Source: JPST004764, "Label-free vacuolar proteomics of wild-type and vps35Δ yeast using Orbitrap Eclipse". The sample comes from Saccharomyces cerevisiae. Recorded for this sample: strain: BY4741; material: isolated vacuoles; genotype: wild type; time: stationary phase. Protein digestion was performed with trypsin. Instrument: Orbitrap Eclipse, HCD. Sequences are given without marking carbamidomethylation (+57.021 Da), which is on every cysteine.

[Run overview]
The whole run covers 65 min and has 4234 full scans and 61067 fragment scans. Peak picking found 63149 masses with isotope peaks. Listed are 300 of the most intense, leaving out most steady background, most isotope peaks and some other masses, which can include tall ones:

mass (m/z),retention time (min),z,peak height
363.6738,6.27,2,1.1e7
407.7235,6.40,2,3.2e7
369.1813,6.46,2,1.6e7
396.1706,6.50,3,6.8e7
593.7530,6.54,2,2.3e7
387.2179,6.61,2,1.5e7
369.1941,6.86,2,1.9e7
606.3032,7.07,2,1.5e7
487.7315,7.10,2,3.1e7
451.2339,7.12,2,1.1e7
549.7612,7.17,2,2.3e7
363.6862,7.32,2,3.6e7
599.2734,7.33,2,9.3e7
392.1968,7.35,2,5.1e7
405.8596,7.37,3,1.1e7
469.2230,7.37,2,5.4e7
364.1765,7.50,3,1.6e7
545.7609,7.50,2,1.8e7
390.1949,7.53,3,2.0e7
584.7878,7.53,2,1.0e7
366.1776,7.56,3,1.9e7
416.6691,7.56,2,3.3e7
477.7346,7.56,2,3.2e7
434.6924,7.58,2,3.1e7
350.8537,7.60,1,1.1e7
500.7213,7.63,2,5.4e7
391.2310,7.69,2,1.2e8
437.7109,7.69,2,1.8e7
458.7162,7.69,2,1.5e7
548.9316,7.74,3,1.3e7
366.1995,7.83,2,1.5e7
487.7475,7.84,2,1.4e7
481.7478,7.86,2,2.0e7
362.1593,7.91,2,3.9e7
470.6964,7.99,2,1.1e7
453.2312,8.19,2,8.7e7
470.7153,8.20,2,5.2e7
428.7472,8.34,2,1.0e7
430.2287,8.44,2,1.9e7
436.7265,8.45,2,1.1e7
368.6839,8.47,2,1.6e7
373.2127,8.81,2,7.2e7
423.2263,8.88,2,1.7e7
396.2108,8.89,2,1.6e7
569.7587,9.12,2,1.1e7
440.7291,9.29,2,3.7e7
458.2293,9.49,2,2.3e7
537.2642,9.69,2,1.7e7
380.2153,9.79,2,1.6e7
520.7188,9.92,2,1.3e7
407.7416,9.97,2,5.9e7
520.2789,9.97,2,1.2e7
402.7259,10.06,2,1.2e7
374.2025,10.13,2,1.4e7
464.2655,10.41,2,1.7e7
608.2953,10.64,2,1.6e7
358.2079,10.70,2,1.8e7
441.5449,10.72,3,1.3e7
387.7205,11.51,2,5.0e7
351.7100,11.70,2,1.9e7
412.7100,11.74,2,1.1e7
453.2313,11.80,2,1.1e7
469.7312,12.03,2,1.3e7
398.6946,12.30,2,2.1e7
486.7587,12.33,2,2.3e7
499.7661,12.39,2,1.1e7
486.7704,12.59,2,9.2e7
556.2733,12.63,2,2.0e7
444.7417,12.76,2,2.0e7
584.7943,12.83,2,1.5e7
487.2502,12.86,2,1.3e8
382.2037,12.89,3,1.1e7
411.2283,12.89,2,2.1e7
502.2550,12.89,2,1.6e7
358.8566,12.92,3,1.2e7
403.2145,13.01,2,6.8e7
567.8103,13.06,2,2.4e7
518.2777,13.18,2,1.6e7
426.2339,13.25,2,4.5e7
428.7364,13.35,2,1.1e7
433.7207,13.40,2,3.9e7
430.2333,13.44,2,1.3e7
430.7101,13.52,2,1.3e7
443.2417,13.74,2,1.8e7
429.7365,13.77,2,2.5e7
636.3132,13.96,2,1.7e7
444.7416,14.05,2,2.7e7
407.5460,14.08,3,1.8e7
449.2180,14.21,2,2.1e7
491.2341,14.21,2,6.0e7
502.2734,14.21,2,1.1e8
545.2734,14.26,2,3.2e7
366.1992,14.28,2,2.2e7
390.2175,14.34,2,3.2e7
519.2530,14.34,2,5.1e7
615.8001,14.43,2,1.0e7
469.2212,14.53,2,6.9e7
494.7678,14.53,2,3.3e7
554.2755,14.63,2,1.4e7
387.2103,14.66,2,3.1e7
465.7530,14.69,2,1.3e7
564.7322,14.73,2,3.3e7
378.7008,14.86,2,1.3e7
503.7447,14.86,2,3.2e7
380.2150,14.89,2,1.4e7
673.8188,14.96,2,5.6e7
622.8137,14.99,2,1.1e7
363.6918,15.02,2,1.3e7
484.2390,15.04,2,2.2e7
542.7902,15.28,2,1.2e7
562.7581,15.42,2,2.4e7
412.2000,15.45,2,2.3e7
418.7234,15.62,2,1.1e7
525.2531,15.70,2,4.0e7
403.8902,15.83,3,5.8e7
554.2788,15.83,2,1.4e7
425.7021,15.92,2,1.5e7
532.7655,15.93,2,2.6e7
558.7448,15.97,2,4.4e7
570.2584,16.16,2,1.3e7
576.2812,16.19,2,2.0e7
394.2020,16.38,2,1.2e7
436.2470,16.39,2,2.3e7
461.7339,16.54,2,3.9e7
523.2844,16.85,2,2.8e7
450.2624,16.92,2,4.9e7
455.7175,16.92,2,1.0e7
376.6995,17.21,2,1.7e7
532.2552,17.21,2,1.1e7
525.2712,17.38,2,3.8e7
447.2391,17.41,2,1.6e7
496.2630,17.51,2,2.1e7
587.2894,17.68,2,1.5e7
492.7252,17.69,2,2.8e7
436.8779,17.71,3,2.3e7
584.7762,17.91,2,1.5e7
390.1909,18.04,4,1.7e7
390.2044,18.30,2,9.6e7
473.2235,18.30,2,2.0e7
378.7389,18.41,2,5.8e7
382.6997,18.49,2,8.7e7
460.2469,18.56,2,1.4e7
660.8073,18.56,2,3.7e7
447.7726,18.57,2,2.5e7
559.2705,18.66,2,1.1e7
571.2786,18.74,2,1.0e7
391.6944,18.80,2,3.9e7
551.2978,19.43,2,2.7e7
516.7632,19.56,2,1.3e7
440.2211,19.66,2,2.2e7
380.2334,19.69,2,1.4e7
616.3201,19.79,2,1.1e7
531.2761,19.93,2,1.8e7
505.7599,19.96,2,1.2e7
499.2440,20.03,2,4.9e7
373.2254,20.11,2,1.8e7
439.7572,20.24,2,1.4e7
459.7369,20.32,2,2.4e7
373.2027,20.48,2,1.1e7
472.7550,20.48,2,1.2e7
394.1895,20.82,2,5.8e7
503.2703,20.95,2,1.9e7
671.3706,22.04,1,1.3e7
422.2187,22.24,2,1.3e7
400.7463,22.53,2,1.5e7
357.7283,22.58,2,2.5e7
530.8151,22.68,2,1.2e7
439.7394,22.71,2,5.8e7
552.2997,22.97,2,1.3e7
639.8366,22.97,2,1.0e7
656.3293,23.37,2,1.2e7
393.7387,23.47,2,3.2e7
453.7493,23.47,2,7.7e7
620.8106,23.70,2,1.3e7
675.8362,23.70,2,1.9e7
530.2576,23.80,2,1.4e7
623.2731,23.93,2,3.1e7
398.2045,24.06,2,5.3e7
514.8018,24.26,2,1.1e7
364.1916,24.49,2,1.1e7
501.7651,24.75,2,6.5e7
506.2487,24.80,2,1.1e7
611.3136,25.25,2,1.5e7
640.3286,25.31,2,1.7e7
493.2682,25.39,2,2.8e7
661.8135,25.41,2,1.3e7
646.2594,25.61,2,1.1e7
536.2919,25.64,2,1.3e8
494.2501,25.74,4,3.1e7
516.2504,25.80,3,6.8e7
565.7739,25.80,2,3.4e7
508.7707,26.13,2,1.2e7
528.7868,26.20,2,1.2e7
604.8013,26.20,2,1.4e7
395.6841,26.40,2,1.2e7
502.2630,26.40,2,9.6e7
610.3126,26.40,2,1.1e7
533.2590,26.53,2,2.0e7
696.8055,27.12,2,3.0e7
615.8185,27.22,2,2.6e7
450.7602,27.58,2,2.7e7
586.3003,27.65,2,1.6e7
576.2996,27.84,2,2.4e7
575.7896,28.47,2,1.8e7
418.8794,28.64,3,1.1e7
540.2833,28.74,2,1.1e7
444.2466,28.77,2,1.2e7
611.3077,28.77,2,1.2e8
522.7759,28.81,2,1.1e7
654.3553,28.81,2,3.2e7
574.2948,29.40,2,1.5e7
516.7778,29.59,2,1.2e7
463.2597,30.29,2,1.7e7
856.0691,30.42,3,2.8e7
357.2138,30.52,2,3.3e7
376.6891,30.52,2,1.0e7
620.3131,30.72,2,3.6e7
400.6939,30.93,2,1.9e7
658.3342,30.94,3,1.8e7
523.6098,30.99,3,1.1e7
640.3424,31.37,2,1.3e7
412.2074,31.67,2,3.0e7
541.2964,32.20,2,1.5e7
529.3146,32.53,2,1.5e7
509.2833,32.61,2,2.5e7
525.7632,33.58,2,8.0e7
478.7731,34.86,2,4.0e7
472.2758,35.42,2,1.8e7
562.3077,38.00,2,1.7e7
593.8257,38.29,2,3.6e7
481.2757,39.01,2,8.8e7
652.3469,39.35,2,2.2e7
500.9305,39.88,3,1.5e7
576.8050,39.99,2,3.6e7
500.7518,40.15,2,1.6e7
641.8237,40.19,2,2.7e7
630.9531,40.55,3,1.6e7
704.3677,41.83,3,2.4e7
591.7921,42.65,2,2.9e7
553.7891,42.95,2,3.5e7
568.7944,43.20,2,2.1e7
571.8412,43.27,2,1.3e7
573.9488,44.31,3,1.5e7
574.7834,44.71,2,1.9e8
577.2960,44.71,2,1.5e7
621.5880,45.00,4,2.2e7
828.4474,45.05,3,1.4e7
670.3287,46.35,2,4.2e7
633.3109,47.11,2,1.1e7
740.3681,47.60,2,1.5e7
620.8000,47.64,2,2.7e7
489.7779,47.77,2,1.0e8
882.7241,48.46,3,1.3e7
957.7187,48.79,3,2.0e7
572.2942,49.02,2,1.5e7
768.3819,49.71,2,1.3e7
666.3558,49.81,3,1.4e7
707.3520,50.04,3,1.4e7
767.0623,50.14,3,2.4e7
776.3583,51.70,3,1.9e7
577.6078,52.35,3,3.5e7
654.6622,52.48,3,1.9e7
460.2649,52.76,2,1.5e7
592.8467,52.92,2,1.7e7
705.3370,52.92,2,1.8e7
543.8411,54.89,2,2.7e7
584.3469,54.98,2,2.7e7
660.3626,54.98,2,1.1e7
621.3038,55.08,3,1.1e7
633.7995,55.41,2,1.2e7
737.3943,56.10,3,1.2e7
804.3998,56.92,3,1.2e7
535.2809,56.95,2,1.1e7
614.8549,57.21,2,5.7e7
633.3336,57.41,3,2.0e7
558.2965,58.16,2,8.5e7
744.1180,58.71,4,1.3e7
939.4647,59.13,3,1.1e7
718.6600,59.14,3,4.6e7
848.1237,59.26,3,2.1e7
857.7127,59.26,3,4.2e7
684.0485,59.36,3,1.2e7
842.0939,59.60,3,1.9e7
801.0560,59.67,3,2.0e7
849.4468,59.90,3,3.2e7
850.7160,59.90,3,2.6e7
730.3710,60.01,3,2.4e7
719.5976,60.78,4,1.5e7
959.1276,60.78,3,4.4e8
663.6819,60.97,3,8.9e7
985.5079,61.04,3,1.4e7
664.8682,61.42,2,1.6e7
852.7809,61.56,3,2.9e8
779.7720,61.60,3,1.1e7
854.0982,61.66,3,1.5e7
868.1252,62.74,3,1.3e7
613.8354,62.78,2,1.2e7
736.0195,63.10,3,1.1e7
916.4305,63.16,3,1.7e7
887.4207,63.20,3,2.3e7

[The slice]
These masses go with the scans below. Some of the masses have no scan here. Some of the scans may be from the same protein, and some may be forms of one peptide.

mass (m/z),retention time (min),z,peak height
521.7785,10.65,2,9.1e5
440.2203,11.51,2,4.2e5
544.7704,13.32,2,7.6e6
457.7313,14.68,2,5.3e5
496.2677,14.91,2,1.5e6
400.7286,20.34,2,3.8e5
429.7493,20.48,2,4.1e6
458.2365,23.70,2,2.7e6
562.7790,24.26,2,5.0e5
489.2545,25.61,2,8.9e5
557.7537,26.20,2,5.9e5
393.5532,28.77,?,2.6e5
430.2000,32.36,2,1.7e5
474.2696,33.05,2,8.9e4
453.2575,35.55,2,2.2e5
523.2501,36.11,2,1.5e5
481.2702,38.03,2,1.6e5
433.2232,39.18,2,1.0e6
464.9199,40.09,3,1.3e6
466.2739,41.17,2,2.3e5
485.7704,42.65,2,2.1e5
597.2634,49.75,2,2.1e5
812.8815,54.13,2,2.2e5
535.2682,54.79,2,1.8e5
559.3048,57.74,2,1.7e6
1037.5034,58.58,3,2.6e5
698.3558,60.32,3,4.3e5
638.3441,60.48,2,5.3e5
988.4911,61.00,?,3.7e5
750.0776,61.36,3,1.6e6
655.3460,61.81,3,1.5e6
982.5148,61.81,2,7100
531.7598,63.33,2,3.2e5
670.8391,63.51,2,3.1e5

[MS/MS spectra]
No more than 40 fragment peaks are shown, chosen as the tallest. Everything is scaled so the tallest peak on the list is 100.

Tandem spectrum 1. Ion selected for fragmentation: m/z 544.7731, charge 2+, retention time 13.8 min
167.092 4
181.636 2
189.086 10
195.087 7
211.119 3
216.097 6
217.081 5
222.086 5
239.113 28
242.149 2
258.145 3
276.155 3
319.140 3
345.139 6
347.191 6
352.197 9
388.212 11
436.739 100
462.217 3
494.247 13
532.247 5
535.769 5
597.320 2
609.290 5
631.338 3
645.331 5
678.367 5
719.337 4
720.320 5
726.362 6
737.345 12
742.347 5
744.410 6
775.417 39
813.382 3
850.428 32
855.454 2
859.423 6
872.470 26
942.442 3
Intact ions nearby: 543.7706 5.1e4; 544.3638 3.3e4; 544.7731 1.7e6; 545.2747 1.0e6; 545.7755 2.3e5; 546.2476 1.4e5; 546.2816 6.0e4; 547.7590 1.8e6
Peptide matches:
  THIQFDAEK (99%)
Protein: FAS1 domain-containing protein YLR001C (YLR001C, Q07895)
Explained peaks:
m/z 211.12: a2+
m/z 239.11: b2+
m/z 258.15: y2-H2O+
m/z 276.16: y2+
m/z 347.19: y3+
m/z 352.20: b3+
m/z 462.22: y4+
m/z 494.25: y8++
m/z 535.77: prec-H2O++
m/z 609.29: y5+
m/z 719.34: y6-H2O+
m/z 720.32: y6-NH3+
m/z 737.35: y6+
m/z 742.35: b6+
m/z 813.38: b7+
m/z 850.43: y7+

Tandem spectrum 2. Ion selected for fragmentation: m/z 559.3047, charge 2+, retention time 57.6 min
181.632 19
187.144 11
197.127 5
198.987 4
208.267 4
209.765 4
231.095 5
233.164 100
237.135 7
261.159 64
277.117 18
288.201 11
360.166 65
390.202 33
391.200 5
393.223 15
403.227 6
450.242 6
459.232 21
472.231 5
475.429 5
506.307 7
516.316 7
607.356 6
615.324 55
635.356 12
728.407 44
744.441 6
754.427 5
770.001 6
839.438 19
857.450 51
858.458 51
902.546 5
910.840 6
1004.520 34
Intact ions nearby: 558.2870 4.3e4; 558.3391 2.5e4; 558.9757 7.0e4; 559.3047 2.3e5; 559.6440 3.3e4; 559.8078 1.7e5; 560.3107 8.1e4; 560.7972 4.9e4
Peptide matches:
  IFEIGVVHGF (99%)
Protein: FAS1 domain-containing protein YLR001C (YLR001C, Q07895)
Explained peaks:
m/z 233.16: a2+
m/z 237.14: int(VH)
m/z 261.16: b2+
m/z 277.12: int(FE)
m/z 360.17: y3+
m/z 390.20: b3+
m/z 393.22: int(GVVH)
m/z 459.23: y4+
m/z 615.32: y6+
m/z 728.41: y7+
m/z 839.44: y8-H2O+
m/z 857.45: y8+
m/z 858.46: y8+ isotope
m/z 1004.52: y9+

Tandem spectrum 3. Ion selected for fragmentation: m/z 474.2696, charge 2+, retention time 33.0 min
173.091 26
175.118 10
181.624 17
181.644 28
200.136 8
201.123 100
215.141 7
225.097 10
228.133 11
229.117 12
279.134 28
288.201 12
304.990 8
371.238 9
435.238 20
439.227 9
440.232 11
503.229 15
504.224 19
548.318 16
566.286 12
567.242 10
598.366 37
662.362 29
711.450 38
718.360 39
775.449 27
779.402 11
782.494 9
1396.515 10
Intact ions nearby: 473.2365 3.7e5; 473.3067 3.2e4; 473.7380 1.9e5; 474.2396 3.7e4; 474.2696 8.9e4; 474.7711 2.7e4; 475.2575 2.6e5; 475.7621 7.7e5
Peptide matches:
  TALNLLM(+15.99)R (99%)
Protein: FAS1 domain-containing protein YLR001C (YLR001C, Q07895)
Explained peaks:
m/z 173.09: b2+
m/z 175.12: y1+
m/z 371.24: y3-CH4SO+
m/z 435.24: y3+
m/z 548.32: y4+
m/z 598.37: y5-CH4SO+
m/z 662.36: y5+
m/z 711.45: y6-CH4SO+
m/z 775.45: y6+

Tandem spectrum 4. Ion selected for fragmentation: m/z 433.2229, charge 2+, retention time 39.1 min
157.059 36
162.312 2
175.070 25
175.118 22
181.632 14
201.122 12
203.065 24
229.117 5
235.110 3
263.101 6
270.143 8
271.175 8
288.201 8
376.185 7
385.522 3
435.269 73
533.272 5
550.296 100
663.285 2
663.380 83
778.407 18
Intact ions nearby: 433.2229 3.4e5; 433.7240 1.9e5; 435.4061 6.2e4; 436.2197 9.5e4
Peptide matches:
  SDLDFLR (99%)
Protein: FAS1 domain-containing protein YLR001C (YLR001C, Q07895)
Explained peaks:
m/z 175.07: a2+
m/z 175.12: y1+
m/z 201.12: int(DL-CO)
m/z 203.07: b2+
m/z 229.12: int(DL)
m/z 263.10: int(DF)
m/z 271.18: y2-NH3+
m/z 288.20: y2+
m/z 376.19: int(LDF)
m/z 435.27: y3+
m/z 533.27: y4-NH3+
m/z 550.30: y4+
m/z 663.38: y5+
m/z 778.41: y6+

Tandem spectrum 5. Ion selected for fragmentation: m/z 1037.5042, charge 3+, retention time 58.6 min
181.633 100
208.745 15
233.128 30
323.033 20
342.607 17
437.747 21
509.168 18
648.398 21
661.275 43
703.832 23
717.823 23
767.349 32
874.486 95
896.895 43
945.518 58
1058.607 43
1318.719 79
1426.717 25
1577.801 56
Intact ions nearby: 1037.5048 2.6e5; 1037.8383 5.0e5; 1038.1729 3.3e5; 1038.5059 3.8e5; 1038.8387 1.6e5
Peptide matches:
  YPFEDGVTM(+15.99)AHGIVGSDPYLAPEVITSTK (90%)
Protein: Serine/threonine-protein kinase HRK1 (HRK1, Q08732)
Explained peaks:
m/z 233.13: a2+
m/z 437.75: y8++
m/z 648.40: y6+
m/z 661.28: b12++
m/z 717.82: b13++
m/z 767.35: b14++
m/z 874.49: y8+
m/z 896.90: b17++
m/z 945.52: y9+
m/z 1058.61: y10+
m/z 1318.72: y12+
m/z 1577.80: y15+

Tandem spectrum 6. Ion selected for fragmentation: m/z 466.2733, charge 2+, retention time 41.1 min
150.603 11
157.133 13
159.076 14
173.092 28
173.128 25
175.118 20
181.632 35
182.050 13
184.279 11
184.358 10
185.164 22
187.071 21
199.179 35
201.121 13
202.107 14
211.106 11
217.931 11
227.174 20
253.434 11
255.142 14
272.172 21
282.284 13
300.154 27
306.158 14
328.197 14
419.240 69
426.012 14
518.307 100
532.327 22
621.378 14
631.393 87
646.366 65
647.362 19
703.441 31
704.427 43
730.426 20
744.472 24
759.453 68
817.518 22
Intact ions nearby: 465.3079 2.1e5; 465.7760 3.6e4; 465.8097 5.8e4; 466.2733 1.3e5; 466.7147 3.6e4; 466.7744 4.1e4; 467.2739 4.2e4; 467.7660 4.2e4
Compared with scan 3, the neutral mass is about 15.99 Da lighter. Shared peaks include that scan's b2+ and y1+. Moved by the same mass: that scan's y3+ to 419.24, y4+ to 532.33, y5+ to 646.37, y6+ to 759.45.
Peptide matches:
  TALNLLMR (99%)
Protein: FAS1 domain-containing protein YLR001C (YLR001C, Q07895)
Explained peaks:
m/z 173.09: b2+
m/z 175.12: y1+
m/z 306.16: y2+
m/z 419.24: y3+
m/z 532.33: y4+
m/z 646.37: y5+
m/z 759.45: y6+

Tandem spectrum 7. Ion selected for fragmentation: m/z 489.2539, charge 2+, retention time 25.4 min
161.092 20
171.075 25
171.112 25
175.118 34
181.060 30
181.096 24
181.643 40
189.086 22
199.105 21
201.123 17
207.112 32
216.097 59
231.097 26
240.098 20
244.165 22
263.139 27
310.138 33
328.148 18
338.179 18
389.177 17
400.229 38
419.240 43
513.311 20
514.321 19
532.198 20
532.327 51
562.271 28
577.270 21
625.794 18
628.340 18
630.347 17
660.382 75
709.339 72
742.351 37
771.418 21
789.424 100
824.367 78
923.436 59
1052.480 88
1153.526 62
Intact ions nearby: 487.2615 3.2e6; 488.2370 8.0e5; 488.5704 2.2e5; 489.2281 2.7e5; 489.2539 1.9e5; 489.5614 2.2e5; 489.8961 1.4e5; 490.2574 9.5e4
Peptide matches:
  STEQIRPF (99%)
Protein: Phenylalanine--tRNA ligase beta subunit (FRS1, P15624)
Explained peaks:
m/z 161.09: a2+
m/z 171.08: b2-H2O+
m/z 189.09: b2+
m/z 263.14: y2+
m/z 419.24: y3+
m/z 532.33: y4+
m/z 660.38: y5+
m/z 771.42: y6-H2O+
m/z 789.42: y6+

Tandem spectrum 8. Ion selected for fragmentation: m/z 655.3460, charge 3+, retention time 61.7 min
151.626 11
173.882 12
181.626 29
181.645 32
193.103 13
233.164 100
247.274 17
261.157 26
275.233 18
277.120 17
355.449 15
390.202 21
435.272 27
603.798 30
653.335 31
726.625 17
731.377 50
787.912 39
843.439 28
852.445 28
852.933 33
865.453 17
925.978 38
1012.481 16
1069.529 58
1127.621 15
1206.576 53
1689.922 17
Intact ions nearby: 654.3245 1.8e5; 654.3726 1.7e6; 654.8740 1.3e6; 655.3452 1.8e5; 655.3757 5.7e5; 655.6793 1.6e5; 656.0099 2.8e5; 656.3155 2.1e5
Relative to scan 2, the neutral mass is about 846.42 Da heavier. Recurring here: that scan's b2+ and b3+. Shifted by that mass: scan 2's y3+ to 1206.58 (y10+ here).
Peptide matches:
  IFEIGVVHGFSDLDFLR (99%)
Protein: FAS1 domain-containing protein YLR001C (YLR001C, Q07895)
Explained peaks:
m/z 233.16: a2+
m/z 261.16: b2+
m/z 277.12: int(FE)
m/z 390.20: b3+
m/z 435.27: y3+
m/z 603.80: y10++
m/z 653.34: y11++
m/z 731.38: y13++
m/z 787.91: y14++
m/z 843.44: y15-H2O++
m/z 852.45: y15++
m/z 865.45: y7+
m/z 925.98: y16++
m/z 1069.53: y9+
m/z 1206.58: y10+

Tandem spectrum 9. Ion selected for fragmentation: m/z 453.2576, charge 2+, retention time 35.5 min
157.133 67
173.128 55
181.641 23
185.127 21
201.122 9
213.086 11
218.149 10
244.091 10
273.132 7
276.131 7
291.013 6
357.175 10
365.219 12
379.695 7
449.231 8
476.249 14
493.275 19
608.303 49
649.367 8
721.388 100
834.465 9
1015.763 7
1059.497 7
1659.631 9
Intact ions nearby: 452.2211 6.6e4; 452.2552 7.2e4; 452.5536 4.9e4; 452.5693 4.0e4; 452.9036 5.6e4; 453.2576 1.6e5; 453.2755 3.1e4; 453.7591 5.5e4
Peptide matches:
  ALLDQFAK (99%)
Protein: Succinate--CoA ligase [ADP-forming] subunit alpha, mitochondrial (LSC1, P53598)
Explained peaks:
m/z 157.13: a2+
m/z 185.13: b2+
m/z 201.12: y2-NH3+
m/z 218.15: y2+
m/z 244.09: int(DQ)
m/z 276.13: int(QF)
m/z 357.18: int(LDQ)
m/z 365.22: y3+
m/z 476.25: y4-NH3+
m/z 493.28: y4+
m/z 608.30: y5+
m/z 721.39: y6+
m/z 834.47: y7+

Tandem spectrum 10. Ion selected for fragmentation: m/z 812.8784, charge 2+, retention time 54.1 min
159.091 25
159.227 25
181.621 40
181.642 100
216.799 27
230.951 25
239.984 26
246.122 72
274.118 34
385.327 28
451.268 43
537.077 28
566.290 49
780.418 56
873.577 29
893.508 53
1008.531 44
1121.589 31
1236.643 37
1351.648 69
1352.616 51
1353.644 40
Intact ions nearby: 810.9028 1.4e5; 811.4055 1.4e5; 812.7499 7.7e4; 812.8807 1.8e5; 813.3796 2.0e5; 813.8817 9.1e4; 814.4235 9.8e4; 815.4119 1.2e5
Peptide matches:
  SWDNNDLTIDYLR (99%)
Protein: FAS1 domain-containing protein YLR001C (YLR001C, Q07895)
Explained peaks:
m/z 159.09: imm(W)
m/z 246.12: a2+
m/z 274.12: b2+
m/z 451.27: y3+
m/z 566.29: y4+
m/z 780.42: y6+
m/z 893.51: y7+
m/z 1008.53: y8+
m/z 1236.64: y10+
m/z 1351.65: y11+

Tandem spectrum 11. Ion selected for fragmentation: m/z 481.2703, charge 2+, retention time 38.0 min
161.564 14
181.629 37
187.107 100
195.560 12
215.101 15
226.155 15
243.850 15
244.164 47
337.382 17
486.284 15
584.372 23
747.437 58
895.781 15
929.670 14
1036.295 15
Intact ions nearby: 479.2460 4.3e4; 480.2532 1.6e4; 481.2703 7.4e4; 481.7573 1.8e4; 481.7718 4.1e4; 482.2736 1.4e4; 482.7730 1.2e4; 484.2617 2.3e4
Peptide matches:
  DVYGGILPK (80%)
Protein: FAS1 domain-containing protein YLR001C (YLR001C, Q07895), if the peptide is right
Explained peaks:
m/z 187.11: a2+
m/z 215.10: b2+
m/z 226.16: y2-H2O+
m/z 244.16: y2+
m/z 584.37: y6+
m/z 747.44: y7+

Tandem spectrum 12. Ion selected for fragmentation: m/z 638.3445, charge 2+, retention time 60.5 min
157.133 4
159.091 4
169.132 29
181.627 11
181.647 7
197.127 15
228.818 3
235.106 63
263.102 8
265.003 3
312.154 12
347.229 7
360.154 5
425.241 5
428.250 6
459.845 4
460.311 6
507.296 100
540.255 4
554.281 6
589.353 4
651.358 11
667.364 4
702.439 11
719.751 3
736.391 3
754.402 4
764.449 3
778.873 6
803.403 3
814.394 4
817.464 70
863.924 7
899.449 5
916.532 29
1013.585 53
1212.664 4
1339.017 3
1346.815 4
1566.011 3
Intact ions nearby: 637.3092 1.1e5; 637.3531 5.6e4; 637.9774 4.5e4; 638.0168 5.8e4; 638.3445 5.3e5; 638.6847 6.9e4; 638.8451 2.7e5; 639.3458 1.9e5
Peptide matches:
  DFPVDLEISLK (99%)
Protein: FAS1 domain-containing protein YLR001C (YLR001C, Q07895)
Explained peaks:
m/z 169.13: int(PV-CO)
m/z 197.13: int(PV)
m/z 235.11: a2+
m/z 263.10: b2+
m/z 312.15: int(PVD)
m/z 347.23: y3+
m/z 360.15: b3+
m/z 425.24: int(PVDL)
m/z 460.31: y4+
m/z 507.30: y9++
m/z 554.28: int(PVDLE)
m/z 589.35: y5+
m/z 667.36: int(PVDLEI)
m/z 702.44: y6+
m/z 817.46: y7+
m/z 916.53: y8+
m/z 1013.59: y9+

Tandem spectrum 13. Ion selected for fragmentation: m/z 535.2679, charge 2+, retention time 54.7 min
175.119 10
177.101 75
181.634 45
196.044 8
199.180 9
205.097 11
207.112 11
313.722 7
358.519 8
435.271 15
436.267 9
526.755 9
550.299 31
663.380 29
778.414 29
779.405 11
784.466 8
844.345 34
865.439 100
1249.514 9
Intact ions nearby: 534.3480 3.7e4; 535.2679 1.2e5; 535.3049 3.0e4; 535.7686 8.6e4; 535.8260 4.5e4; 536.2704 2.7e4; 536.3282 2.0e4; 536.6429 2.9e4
Relative to scan 4, this peptide measures about 204.09 Da heavier. The peaks in common include that scan's y1+, y3+, y4+, y5+ and y6+.
Peptide matches:
  GFSDLDFLR (99%)
Protein: FAS1 domain-containing protein YLR001C (YLR001C, Q07895)
Explained peaks:
m/z 175.12: y1+
m/z 177.10: a2+
m/z 205.10: b2+
m/z 435.27: y3+
m/z 526.76: prec-NH3++
m/z 550.30: y4+
m/z 663.38: y5+
m/z 778.41: y6+
m/z 865.44: y7+

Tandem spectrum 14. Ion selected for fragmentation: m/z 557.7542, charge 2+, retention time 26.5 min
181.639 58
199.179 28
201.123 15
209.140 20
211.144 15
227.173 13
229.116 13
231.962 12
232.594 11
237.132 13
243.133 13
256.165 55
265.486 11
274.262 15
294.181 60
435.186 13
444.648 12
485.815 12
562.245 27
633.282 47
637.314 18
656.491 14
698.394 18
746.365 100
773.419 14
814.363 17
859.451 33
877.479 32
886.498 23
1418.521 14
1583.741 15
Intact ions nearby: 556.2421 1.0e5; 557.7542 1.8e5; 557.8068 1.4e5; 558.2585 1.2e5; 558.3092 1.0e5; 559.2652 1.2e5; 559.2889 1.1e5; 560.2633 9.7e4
Peptide matches: no confident match
Some peaks fit a peptide that may have been co-isolated: AALILADNDAK (2+, m/z 557.81): b3+ 256.17, y5+ 562.25, y6+ 633.28, y7+ 746.37, y8+ 859.45

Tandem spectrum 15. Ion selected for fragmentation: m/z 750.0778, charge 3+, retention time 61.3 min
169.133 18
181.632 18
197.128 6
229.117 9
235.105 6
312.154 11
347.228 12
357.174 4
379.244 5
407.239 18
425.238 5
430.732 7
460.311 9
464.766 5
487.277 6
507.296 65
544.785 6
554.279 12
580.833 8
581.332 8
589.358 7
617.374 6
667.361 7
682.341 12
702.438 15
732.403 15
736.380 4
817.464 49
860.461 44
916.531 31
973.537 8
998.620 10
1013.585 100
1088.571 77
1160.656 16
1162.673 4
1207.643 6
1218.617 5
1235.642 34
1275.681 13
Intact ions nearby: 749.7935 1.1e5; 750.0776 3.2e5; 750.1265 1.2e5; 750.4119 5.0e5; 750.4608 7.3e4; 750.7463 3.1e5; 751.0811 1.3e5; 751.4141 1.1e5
Relative to scan 12, the neutral mass is about 972.54 Da heavier. Shared peaks include that scan's y3+, y4+, y5+, y6+, y7+, y8+, y9+ and y9++. Moved by the same mass: that scan's b2+ to 1235.64 (b11+ here).
Peptide matches:
  GVIHPIDQLDFPVDLEISLK (99%)
Protein: FAS1 domain-containing protein YLR001C (YLR001C, Q07895)
Explained peaks:
m/z 169.13: int(PV-CO)
m/z 197.13: int(PV)
m/z 229.12: int(ID)
m/z 312.15: int(PVD)
m/z 347.23: y3+
m/z 357.17: int(IDQ)
m/z 379.24: a4+
m/z 407.24: b4+
m/z 425.24: int(PVDL)
m/z 430.73: b8++
m/z 460.31: y4+
m/z 487.28: b9++
m/z 507.30: y9++
m/z 544.79: b10++
m/z 554.28: int(PVDLE)
m/z 580.83: y10++
m/z 581.33: y10++ isotope
m/z 589.36: y5+
m/z 617.37: b6+
m/z 667.36: int(PVDLEI)
m/z 682.34: int(PIDQLD)
m/z 702.44: y6+
m/z 732.40: b7+
m/z 817.46: y7+
m/z 860.46: b8+
m/z 916.53: y8+
m/z 973.54: b9+
m/z 1013.59: y9+
m/z 1088.57: b10+
m/z 1160.66: y10+
m/z 1207.64: a11+
m/z 1218.62: b11-NH3+
m/z 1235.64: b11+
m/z 1275.68: y11+

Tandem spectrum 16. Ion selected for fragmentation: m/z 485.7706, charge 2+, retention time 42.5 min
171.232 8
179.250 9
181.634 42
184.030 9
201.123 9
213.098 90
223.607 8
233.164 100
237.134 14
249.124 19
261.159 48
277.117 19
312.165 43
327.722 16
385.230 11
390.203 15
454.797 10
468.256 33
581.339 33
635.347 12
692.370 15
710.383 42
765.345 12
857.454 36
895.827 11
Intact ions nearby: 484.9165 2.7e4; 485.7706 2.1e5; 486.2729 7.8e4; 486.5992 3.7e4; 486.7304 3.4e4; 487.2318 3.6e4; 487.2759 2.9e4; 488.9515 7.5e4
Compared with scan 2, the neutral mass is about 147.07 Da lighter. Recurring here: scan 2's b2+ and b3+. Moved by the same mass: that scan's y3+ to 213.10 (y2+ here), y4+ to 312.17 (y3+ here), y6+ to 468.26 (y5+ here), y7+ to 581.34 (y6+ here), y8+ to 710.38 (y7+ here).
Peptide matches:
  IFEIGVVHG (99%)
Protein: FAS1 domain-containing protein YLR001C (YLR001C, Q07895)
Explained peaks:
m/z 213.10: y2+
m/z 233.16: a2+
m/z 237.13: int(VH)
m/z 249.12: int(FE-CO)
m/z 261.16: b2+
m/z 277.12: int(FE)
m/z 312.17: y3+
m/z 390.20: b3+
m/z 468.26: y5+
m/z 581.34: y6+
m/z 692.37: y7-H2O+
m/z 710.38: y7+
m/z 857.45: y8+

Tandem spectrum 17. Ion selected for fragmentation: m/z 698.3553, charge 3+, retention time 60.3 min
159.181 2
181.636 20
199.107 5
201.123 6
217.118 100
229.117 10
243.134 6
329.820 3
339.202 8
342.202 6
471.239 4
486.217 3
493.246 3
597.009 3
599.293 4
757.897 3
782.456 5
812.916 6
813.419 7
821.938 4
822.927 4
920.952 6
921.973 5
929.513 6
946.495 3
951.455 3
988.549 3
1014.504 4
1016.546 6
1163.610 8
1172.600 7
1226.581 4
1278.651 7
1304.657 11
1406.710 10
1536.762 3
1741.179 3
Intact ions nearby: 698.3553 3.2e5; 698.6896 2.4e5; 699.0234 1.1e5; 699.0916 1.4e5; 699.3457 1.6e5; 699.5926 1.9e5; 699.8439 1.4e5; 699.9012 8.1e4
Peptide matches:
  IDLEQDFSSLRPIQYAPT (90%)
Protein: FAS1 domain-containing protein YLR001C (YLR001C, Q07895)
Explained peaks:
m/z 199.11: y2-H2O+
m/z 201.12: a2+
m/z 217.12: y2+
m/z 229.12: b2+
m/z 243.13: int(LE)
m/z 339.20: int(PIQ)
m/z 342.20: b3+
m/z 471.24: b4+
m/z 486.22: int(DLEQ)
m/z 599.29: b5+
m/z 757.90: b13++
m/z 812.92: b14-H2O++
m/z 813.42: b14-NH3++
m/z 821.94: b14++
m/z 1304.66: b11+

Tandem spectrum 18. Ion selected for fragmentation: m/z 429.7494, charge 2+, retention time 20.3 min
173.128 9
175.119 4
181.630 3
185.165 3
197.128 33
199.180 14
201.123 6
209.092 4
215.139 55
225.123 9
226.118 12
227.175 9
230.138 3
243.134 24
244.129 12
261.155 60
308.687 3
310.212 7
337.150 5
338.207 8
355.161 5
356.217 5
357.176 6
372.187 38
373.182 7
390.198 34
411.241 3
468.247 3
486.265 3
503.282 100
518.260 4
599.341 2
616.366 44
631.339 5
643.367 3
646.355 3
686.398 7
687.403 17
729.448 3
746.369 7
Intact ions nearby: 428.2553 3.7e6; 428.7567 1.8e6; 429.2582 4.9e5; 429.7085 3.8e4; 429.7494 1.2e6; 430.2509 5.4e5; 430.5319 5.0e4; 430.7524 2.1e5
Peptide matches:
  ELILENK (99%)
Protein: FAS1 domain-containing protein YLR001C (YLR001C, Q07895)
Explained peaks:
m/z 199.18: int(LI-CO)
m/z 215.14: a2+
m/z 225.12: b2-H2O+
m/z 227.18: int(LI)
m/z 243.13: b2+
m/z 244.13: y2-NH3+
m/z 261.16: y2+
m/z 308.69: y5++
m/z 338.21: b3-H2O+
m/z 356.22: b3+
m/z 357.18: int(LEN)
m/z 372.19: y3-H2O+
m/z 390.20: y3+
m/z 503.28: y4+
m/z 599.34: y5-NH3+
m/z 616.37: y5+
m/z 729.45: y6+

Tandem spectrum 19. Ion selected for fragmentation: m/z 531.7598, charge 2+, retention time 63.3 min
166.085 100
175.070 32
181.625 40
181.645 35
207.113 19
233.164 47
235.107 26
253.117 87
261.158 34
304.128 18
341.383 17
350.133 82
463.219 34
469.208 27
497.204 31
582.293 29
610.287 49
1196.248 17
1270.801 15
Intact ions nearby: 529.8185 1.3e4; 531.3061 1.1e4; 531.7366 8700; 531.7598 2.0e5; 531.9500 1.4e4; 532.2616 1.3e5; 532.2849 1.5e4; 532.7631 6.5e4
Peptide matches:
  IFSDFISSF (99%)
Protein: FAS1 domain-containing protein YLR001C (YLR001C, Q07895)
Explained peaks:
m/z 166.09: y1+
m/z 175.07: int(SS)
m/z 233.16: a2+
m/z 235.11: y2-H2O+
m/z 253.12: y2+
m/z 261.16: b2+
m/z 350.13: int(FSD)
m/z 463.22: b4+
m/z 497.20: int(FSDF)
m/z 582.29: y5-H2O+
m/z 610.29: b5+

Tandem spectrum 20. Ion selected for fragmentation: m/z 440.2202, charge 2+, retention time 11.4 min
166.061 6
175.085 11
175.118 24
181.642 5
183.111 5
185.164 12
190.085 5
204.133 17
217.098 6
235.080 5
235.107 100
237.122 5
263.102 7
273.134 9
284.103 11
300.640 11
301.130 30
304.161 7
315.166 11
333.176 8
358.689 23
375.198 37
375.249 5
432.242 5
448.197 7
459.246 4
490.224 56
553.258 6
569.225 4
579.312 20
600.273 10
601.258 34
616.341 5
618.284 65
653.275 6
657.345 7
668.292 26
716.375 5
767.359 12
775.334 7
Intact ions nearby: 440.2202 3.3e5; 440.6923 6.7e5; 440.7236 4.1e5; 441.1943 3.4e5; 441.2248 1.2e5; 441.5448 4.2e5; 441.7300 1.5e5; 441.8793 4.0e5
Peptide matches:
  YHFVEGK (99%)
Protein: FAS1 domain-containing protein YLR001C (YLR001C, Q07895)
Explained peaks:
m/z 204.13: y2+
m/z 273.13: a2+
m/z 301.13: b2+
m/z 315.17: y3-H2O+
m/z 333.18: y3+
m/z 358.69: y6++
m/z 432.24: y4+
m/z 448.20: b3+
m/z 579.31: y5+
m/z 716.38: y6+

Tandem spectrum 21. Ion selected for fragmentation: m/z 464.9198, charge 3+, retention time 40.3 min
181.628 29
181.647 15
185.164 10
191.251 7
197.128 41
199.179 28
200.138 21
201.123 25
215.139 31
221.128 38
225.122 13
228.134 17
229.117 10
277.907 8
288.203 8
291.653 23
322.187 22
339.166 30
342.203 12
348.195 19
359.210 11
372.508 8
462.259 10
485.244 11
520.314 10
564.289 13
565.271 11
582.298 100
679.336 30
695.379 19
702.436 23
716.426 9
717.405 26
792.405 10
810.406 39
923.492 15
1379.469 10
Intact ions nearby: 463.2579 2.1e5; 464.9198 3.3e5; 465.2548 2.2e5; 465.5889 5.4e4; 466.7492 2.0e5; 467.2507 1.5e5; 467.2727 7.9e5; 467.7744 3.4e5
Peptide matches:
  ELNLLDLPSNHK (90%)
Protein: FAS1 domain-containing protein YLR001C (YLR001C, Q07895)
Explained peaks:
m/z 200.14: int(LN-CO)
m/z 201.12: int(LD-CO)
m/z 215.14: a2+
m/z 225.12: b2-H2O+
m/z 228.13: int(LN)
m/z 229.12: int(LD)
m/z 291.65: y5++
m/z 339.17: b3-H2O+
m/z 342.20: int(LLD)
m/z 348.20: y6++
m/z 485.24: y4+
m/z 564.29: y5-H2O+
m/z 565.27: y5-NH3+
m/z 582.30: y5+
m/z 695.38: y6+
m/z 792.41: y7-H2O+
m/z 810.41: y7+
m/z 923.49: y8+

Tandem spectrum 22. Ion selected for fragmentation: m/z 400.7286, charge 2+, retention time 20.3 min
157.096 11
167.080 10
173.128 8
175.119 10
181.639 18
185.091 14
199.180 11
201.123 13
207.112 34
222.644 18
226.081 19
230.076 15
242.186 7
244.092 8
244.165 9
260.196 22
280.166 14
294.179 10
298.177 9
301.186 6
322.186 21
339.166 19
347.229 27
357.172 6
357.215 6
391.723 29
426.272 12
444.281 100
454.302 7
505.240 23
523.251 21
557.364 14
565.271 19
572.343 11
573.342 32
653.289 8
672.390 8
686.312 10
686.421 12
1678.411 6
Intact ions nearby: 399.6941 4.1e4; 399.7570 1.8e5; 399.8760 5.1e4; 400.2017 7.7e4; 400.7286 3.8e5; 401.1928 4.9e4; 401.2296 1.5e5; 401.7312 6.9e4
Peptide matches:
  GGELSPIK (50%)
  GGELPSIK (10%)
Protein: Helicase C-terminal domain-containing protein (SCY_3504, A7A2F2), if the peptide is right
Explained peaks (best match):
m/z 157.10: int(SP-CO)
m/z 167.08: int(SP-H2O)
m/z 173.13: int(LS-CO)
m/z 185.09: int(SP)
m/z 201.12: int(LS)
m/z 222.64: y4++
m/z 226.08: b3-H2O+
m/z 242.19: y2-H2O+
m/z 244.09: b3+
m/z 260.20: y2+
m/z 280.17: int(LSP-H2O)
m/z 298.18: int(LSP)
m/z 339.17: b4-H2O+
m/z 357.17: b4+
m/z 391.72: prec-H2O++
m/z 426.27: y4-H2O+
m/z 444.28: y4+
m/z 523.25: b6-H2O+
m/z 557.36: y5+

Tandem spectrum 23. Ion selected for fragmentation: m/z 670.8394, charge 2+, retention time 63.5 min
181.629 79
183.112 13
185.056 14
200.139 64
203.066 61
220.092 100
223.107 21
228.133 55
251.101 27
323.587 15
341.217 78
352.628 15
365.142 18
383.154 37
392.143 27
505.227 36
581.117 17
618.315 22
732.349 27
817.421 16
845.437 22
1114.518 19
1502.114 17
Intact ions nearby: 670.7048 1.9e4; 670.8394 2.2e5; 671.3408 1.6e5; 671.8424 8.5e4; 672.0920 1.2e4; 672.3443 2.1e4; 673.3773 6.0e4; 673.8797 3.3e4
Peptide matches:
  NLIFEDLIYSN (99%)
Protein: FAS1 domain-containing protein YLR001C (YLR001C, Q07895)
Explained peaks:
m/z 200.14: a2+
m/z 203.07: y2-NH3+
m/z 220.09: y2+
m/z 223.11: int(YS-CO)
m/z 228.13: b2+
m/z 251.10: int(YS)
m/z 341.22: b3+
m/z 365.14: y3-H2O+
m/z 383.15: y3+
m/z 392.14: int(FED)
m/z 505.23: int(IFED)
m/z 732.35: b6+
m/z 845.44: b7+

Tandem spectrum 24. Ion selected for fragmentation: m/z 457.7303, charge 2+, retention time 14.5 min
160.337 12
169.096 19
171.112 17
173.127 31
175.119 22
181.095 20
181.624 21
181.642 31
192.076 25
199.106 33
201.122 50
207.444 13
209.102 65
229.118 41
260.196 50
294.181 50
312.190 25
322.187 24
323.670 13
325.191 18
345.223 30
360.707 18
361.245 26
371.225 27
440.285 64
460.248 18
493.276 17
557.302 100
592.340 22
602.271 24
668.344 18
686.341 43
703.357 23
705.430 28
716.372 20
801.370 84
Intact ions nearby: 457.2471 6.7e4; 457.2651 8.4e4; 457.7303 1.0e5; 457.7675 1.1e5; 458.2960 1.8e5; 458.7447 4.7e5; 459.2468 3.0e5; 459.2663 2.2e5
Peptide matches:
  IDEPDAVR (99%)
Protein: Outer spore wall protein RRT8 (RRT8, Q08219)
Explained peaks:
m/z 175.12: y1+
m/z 201.12: a2+
m/z 229.12: b2+
m/z 345.22: y3+
m/z 460.25: y4+
m/z 557.30: y5+
m/z 686.34: y6+
m/z 801.37: y7+

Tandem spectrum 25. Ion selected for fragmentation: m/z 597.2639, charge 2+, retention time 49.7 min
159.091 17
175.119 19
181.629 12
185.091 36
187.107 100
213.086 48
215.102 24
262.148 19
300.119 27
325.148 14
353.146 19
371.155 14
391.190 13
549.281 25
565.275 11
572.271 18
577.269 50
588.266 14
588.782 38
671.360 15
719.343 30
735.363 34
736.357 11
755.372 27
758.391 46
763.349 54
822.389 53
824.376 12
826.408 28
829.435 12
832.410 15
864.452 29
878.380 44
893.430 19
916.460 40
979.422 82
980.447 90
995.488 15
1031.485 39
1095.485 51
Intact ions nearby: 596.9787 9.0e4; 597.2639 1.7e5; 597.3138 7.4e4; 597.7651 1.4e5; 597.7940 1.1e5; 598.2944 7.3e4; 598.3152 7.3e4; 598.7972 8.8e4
Peptide matches:
  DVTDWWESR (99%)
Protein: Vacuolar fusion protein CCZ1 (CCZ1, P38273)
Explained peaks:
m/z 159.09: imm(W)
m/z 175.12: y1+
m/z 187.11: a2+
m/z 215.10: b2+
m/z 262.15: y2+
m/z 391.19: y3+
m/z 577.27: y4+
m/z 763.35: y5+
m/z 878.38: y6+
m/z 979.42: y7+

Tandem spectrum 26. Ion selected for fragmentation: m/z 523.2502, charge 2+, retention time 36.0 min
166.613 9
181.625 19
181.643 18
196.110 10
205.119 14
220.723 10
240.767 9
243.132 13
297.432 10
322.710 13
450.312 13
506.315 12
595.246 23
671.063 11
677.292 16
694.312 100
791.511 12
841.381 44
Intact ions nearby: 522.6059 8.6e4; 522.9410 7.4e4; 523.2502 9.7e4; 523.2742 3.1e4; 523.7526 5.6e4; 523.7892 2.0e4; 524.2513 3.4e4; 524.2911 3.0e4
Peptide matches:
  DHLDNVFVS (70%)
Protein: FAS1 domain-containing protein YLR001C (YLR001C, Q07895), if the peptide is right
Explained peaks:
m/z 205.12: y2+
m/z 595.25: b5+
m/z 677.29: b6-NH3+
m/z 694.31: b6+
m/z 841.38: b7+

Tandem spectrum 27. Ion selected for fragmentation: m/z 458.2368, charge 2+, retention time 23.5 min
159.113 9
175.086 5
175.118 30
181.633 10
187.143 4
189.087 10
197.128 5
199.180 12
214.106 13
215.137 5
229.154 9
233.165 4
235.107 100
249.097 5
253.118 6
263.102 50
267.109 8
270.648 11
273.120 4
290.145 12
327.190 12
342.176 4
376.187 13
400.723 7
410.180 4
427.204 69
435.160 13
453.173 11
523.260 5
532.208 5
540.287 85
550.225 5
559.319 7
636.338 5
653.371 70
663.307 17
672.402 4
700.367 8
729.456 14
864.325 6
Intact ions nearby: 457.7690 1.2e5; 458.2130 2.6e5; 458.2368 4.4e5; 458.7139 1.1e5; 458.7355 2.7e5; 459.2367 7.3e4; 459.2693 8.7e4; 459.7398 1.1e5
Peptide matches:
  DFLIHDR (99%)
Protein: FAS1 domain-containing protein YLR001C (YLR001C, Q07895)
Explained peaks:
m/z 175.12: y1+
m/z 235.11: a2+
m/z 263.10: b2+
m/z 270.65: y4++
m/z 273.12: y2-NH3+
m/z 290.15: y2+
m/z 327.19: y5++
m/z 376.19: b3+
m/z 400.72: y6++
m/z 410.18: y3-NH3+
m/z 427.20: y3+
m/z 523.26: y4-NH3+
m/z 540.29: y4+
m/z 653.37: y5+

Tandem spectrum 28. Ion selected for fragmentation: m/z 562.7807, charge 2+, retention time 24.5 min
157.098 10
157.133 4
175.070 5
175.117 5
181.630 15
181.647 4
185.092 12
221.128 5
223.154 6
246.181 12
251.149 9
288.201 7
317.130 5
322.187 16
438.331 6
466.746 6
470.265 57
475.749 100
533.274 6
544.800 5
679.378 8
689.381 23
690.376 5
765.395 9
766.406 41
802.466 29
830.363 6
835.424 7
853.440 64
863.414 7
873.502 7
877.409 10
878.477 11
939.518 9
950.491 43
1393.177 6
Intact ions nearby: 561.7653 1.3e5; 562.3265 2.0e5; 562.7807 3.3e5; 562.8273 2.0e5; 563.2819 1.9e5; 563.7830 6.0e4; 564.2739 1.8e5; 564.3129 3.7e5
Peptide matches:
  SSPSSDLYIR (99%)
Protein: General transcriptional corepressor TUP1 (TUP1, P16649)
Explained peaks:
m/z 157.10: int(SP-CO)
m/z 175.07: b2+
m/z 175.12: y1+
m/z 185.09: int(SP)
m/z 288.20: y2+
m/z 466.75: y8-H2O++
m/z 475.75: y8++
m/z 679.38: y5+
m/z 766.41: y6+
m/z 835.42: y7-H2O+
m/z 853.44: y7+
m/z 950.49: y8+

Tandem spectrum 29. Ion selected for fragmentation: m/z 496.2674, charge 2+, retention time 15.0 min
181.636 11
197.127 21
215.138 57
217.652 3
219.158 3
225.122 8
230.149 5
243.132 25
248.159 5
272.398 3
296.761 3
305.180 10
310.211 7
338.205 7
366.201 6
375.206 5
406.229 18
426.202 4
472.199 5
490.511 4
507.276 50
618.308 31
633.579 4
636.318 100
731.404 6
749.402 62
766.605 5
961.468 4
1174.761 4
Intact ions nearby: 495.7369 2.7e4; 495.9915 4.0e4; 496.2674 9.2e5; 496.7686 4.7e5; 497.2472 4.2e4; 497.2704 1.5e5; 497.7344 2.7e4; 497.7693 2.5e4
Peptide matches:
  ELIETTGTK (99%)
Protein: FAS1 domain-containing protein YLR001C (YLR001C, Q07895)
Explained peaks:
m/z 215.14: a2+
m/z 225.12: b2-H2O+
m/z 230.15: y2-H2O+
m/z 243.13: b2+
m/z 248.16: y2+
m/z 305.18: y3+
m/z 338.21: b3-H2O+
m/z 366.20: y7-H2O++
m/z 375.21: y7++
m/z 406.23: y4+
m/z 507.28: y5+
m/z 618.31: y6-H2O+
m/z 636.32: y6+
m/z 749.40: y7+

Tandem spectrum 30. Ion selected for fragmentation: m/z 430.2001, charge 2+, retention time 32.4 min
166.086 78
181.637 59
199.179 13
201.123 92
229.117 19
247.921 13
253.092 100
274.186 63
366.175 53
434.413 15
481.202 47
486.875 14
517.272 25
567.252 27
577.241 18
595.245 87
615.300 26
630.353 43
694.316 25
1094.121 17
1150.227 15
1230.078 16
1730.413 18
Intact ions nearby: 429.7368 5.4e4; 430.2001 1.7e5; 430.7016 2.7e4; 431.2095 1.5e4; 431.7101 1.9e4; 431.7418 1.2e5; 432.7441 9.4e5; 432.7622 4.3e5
Peptide matches:
  DHLDNVF (98%)
Protein: FAS1 domain-containing protein YLR001C (YLR001C, Q07895)
Explained peaks:
m/z 166.09: y1+
m/z 201.12: int(LD-CO)
m/z 229.12: int(LD)
m/z 253.09: b2+
m/z 366.18: b3+
m/z 481.20: b4+
m/z 567.25: a5+
m/z 595.25: b5+
m/z 694.32: b6+

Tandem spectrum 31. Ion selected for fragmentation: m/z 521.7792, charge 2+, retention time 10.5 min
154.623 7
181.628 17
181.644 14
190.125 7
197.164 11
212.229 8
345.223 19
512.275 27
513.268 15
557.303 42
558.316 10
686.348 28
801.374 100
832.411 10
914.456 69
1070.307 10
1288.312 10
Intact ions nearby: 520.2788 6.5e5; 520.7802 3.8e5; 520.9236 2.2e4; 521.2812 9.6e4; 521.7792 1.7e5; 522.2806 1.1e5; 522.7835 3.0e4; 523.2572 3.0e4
Relative to scan 24, the neutral mass is about 128.10 Da heavier. Recurring here: that scan's y3+, y5+, y6+ and y7+.
Peptide matches:
  KIDEPDAVR (99%)
Protein: Outer spore wall protein RRT8 (RRT8, Q08219)
Explained peaks:
m/z 345.22: y3+
m/z 513.27: prec-NH3++
m/z 557.30: y5+
m/z 686.35: y6+
m/z 801.37: y7+
m/z 914.46: y8+

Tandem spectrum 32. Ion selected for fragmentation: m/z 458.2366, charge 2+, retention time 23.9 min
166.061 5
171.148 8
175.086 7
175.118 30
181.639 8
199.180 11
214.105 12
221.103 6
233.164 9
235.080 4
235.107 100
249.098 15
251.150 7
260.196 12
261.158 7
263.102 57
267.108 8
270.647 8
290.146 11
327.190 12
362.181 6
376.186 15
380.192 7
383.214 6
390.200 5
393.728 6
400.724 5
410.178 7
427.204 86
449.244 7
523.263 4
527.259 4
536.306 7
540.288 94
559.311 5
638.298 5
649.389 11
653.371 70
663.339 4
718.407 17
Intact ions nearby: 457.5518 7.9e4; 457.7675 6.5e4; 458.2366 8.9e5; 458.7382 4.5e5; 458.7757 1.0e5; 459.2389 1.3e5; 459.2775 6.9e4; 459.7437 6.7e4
Same precursor as scan 27 and at about the same time. Recurring here: scan 27's y1+, y2+, y3+, y4+, y4++, y5+, y5++ and y6++.
Peptide matches:
  DFLIHDR (99%)
Protein: FAS1 domain-containing protein YLR001C (YLR001C, Q07895)
Explained peaks:
m/z 175.12: y1+
m/z 233.16: int(FL-CO)
m/z 235.11: a2+
m/z 251.15: int(IH)
m/z 261.16: int(FL)
m/z 263.10: b2+
m/z 270.65: y4++
m/z 290.15: y2+
m/z 327.19: y5++
m/z 376.19: b3+
m/z 400.72: y6++
m/z 410.18: y3-NH3+
m/z 427.20: y3+
m/z 523.26: y4-NH3+
m/z 540.29: y4+
m/z 653.37: y5+

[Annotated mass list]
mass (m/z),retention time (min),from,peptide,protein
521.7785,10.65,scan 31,KIDEPDAVR,RRT8
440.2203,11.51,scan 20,YHFVEGK,YLR001C
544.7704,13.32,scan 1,THIQFDAEK,YLR001C
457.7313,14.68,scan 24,IDEPDAVR,RRT8
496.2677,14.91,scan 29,ELIETTGTK,YLR001C
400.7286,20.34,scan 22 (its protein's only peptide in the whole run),GGELSPIK (uncertain),"Helicase C-terminal domain-containing protein (A7A2F2), if the peptide is right (rests on one peptide)"
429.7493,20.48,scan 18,ELILENK,YLR001C
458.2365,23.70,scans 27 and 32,DFLIHDR,YLR001C
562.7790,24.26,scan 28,SSPSSDLYIR,TUP1
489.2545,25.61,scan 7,STEQIRPF,FRS1
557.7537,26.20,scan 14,unknown,-
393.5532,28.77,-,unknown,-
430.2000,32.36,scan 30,DHLDNVF,YLR001C
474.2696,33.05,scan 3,TALNLLM(+15.99)R,YLR001C
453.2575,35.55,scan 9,ALLDQFAK,LSC1
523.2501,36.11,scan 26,DHLDNVFVS (uncertain),"YLR001C, if the peptide is right"
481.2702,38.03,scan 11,DVYGGILPK (uncertain),"YLR001C, if the peptide is right"
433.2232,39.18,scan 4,SDLDFLR,YLR001C
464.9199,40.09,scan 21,ELNLLDLPSNHK,YLR001C
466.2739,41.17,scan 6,TALNLLMR,YLR001C
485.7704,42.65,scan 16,IFEIGVVHG,YLR001C
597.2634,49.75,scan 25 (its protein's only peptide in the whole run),DVTDWWESR,CCZ1 (rests on one peptide)
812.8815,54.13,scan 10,SWDNNDLTIDYLR,YLR001C
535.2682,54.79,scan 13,GFSDLDFLR,YLR001C
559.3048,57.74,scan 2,IFEIGVVHGF,YLR001C
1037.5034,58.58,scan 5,YPFEDGVTM(+15.99)AHGIVGSDPYLAPEVITSTK,HRK1
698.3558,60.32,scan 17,IDLEQDFSSLRPIQYAPT,YLR001C
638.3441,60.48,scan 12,DFPVDLEISLK,YLR001C
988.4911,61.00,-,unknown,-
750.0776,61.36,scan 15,GVIHPIDQLDFPVDLEISLK,YLR001C
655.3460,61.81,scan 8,IFEIGVVHGFSDLDFLR,YLR001C
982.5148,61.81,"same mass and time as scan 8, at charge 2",IFEIGVVHGFSDLDFLR,YLR001C
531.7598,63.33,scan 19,IFSDFISSF,YLR001C
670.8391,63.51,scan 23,NLIFEDLIYSN,YLR001C

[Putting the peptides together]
- Scans 1, 2, 3, 4, 6, 8, 10, 12, 13, 15, 16, 17, 18, 19, 20, 21, 23, 27, 29, 30 and 32: 19 peptides of FAS1 domain-containing protein YLR001C (YLR001C, Q07895). These scans cover residues 97-103, 184-192, 266-272, 302-327, 378-402, 485-496, 507-519, 523-541, 595-623 and 704-710 of its 862 residues. Scans 11 and 26 may belong here too.
- Scans 24 and 31: 2 peptides of Outer spore wall protein RRT8 (RRT8, Q08219). These scans cover residues 209-217 of its 342 residues.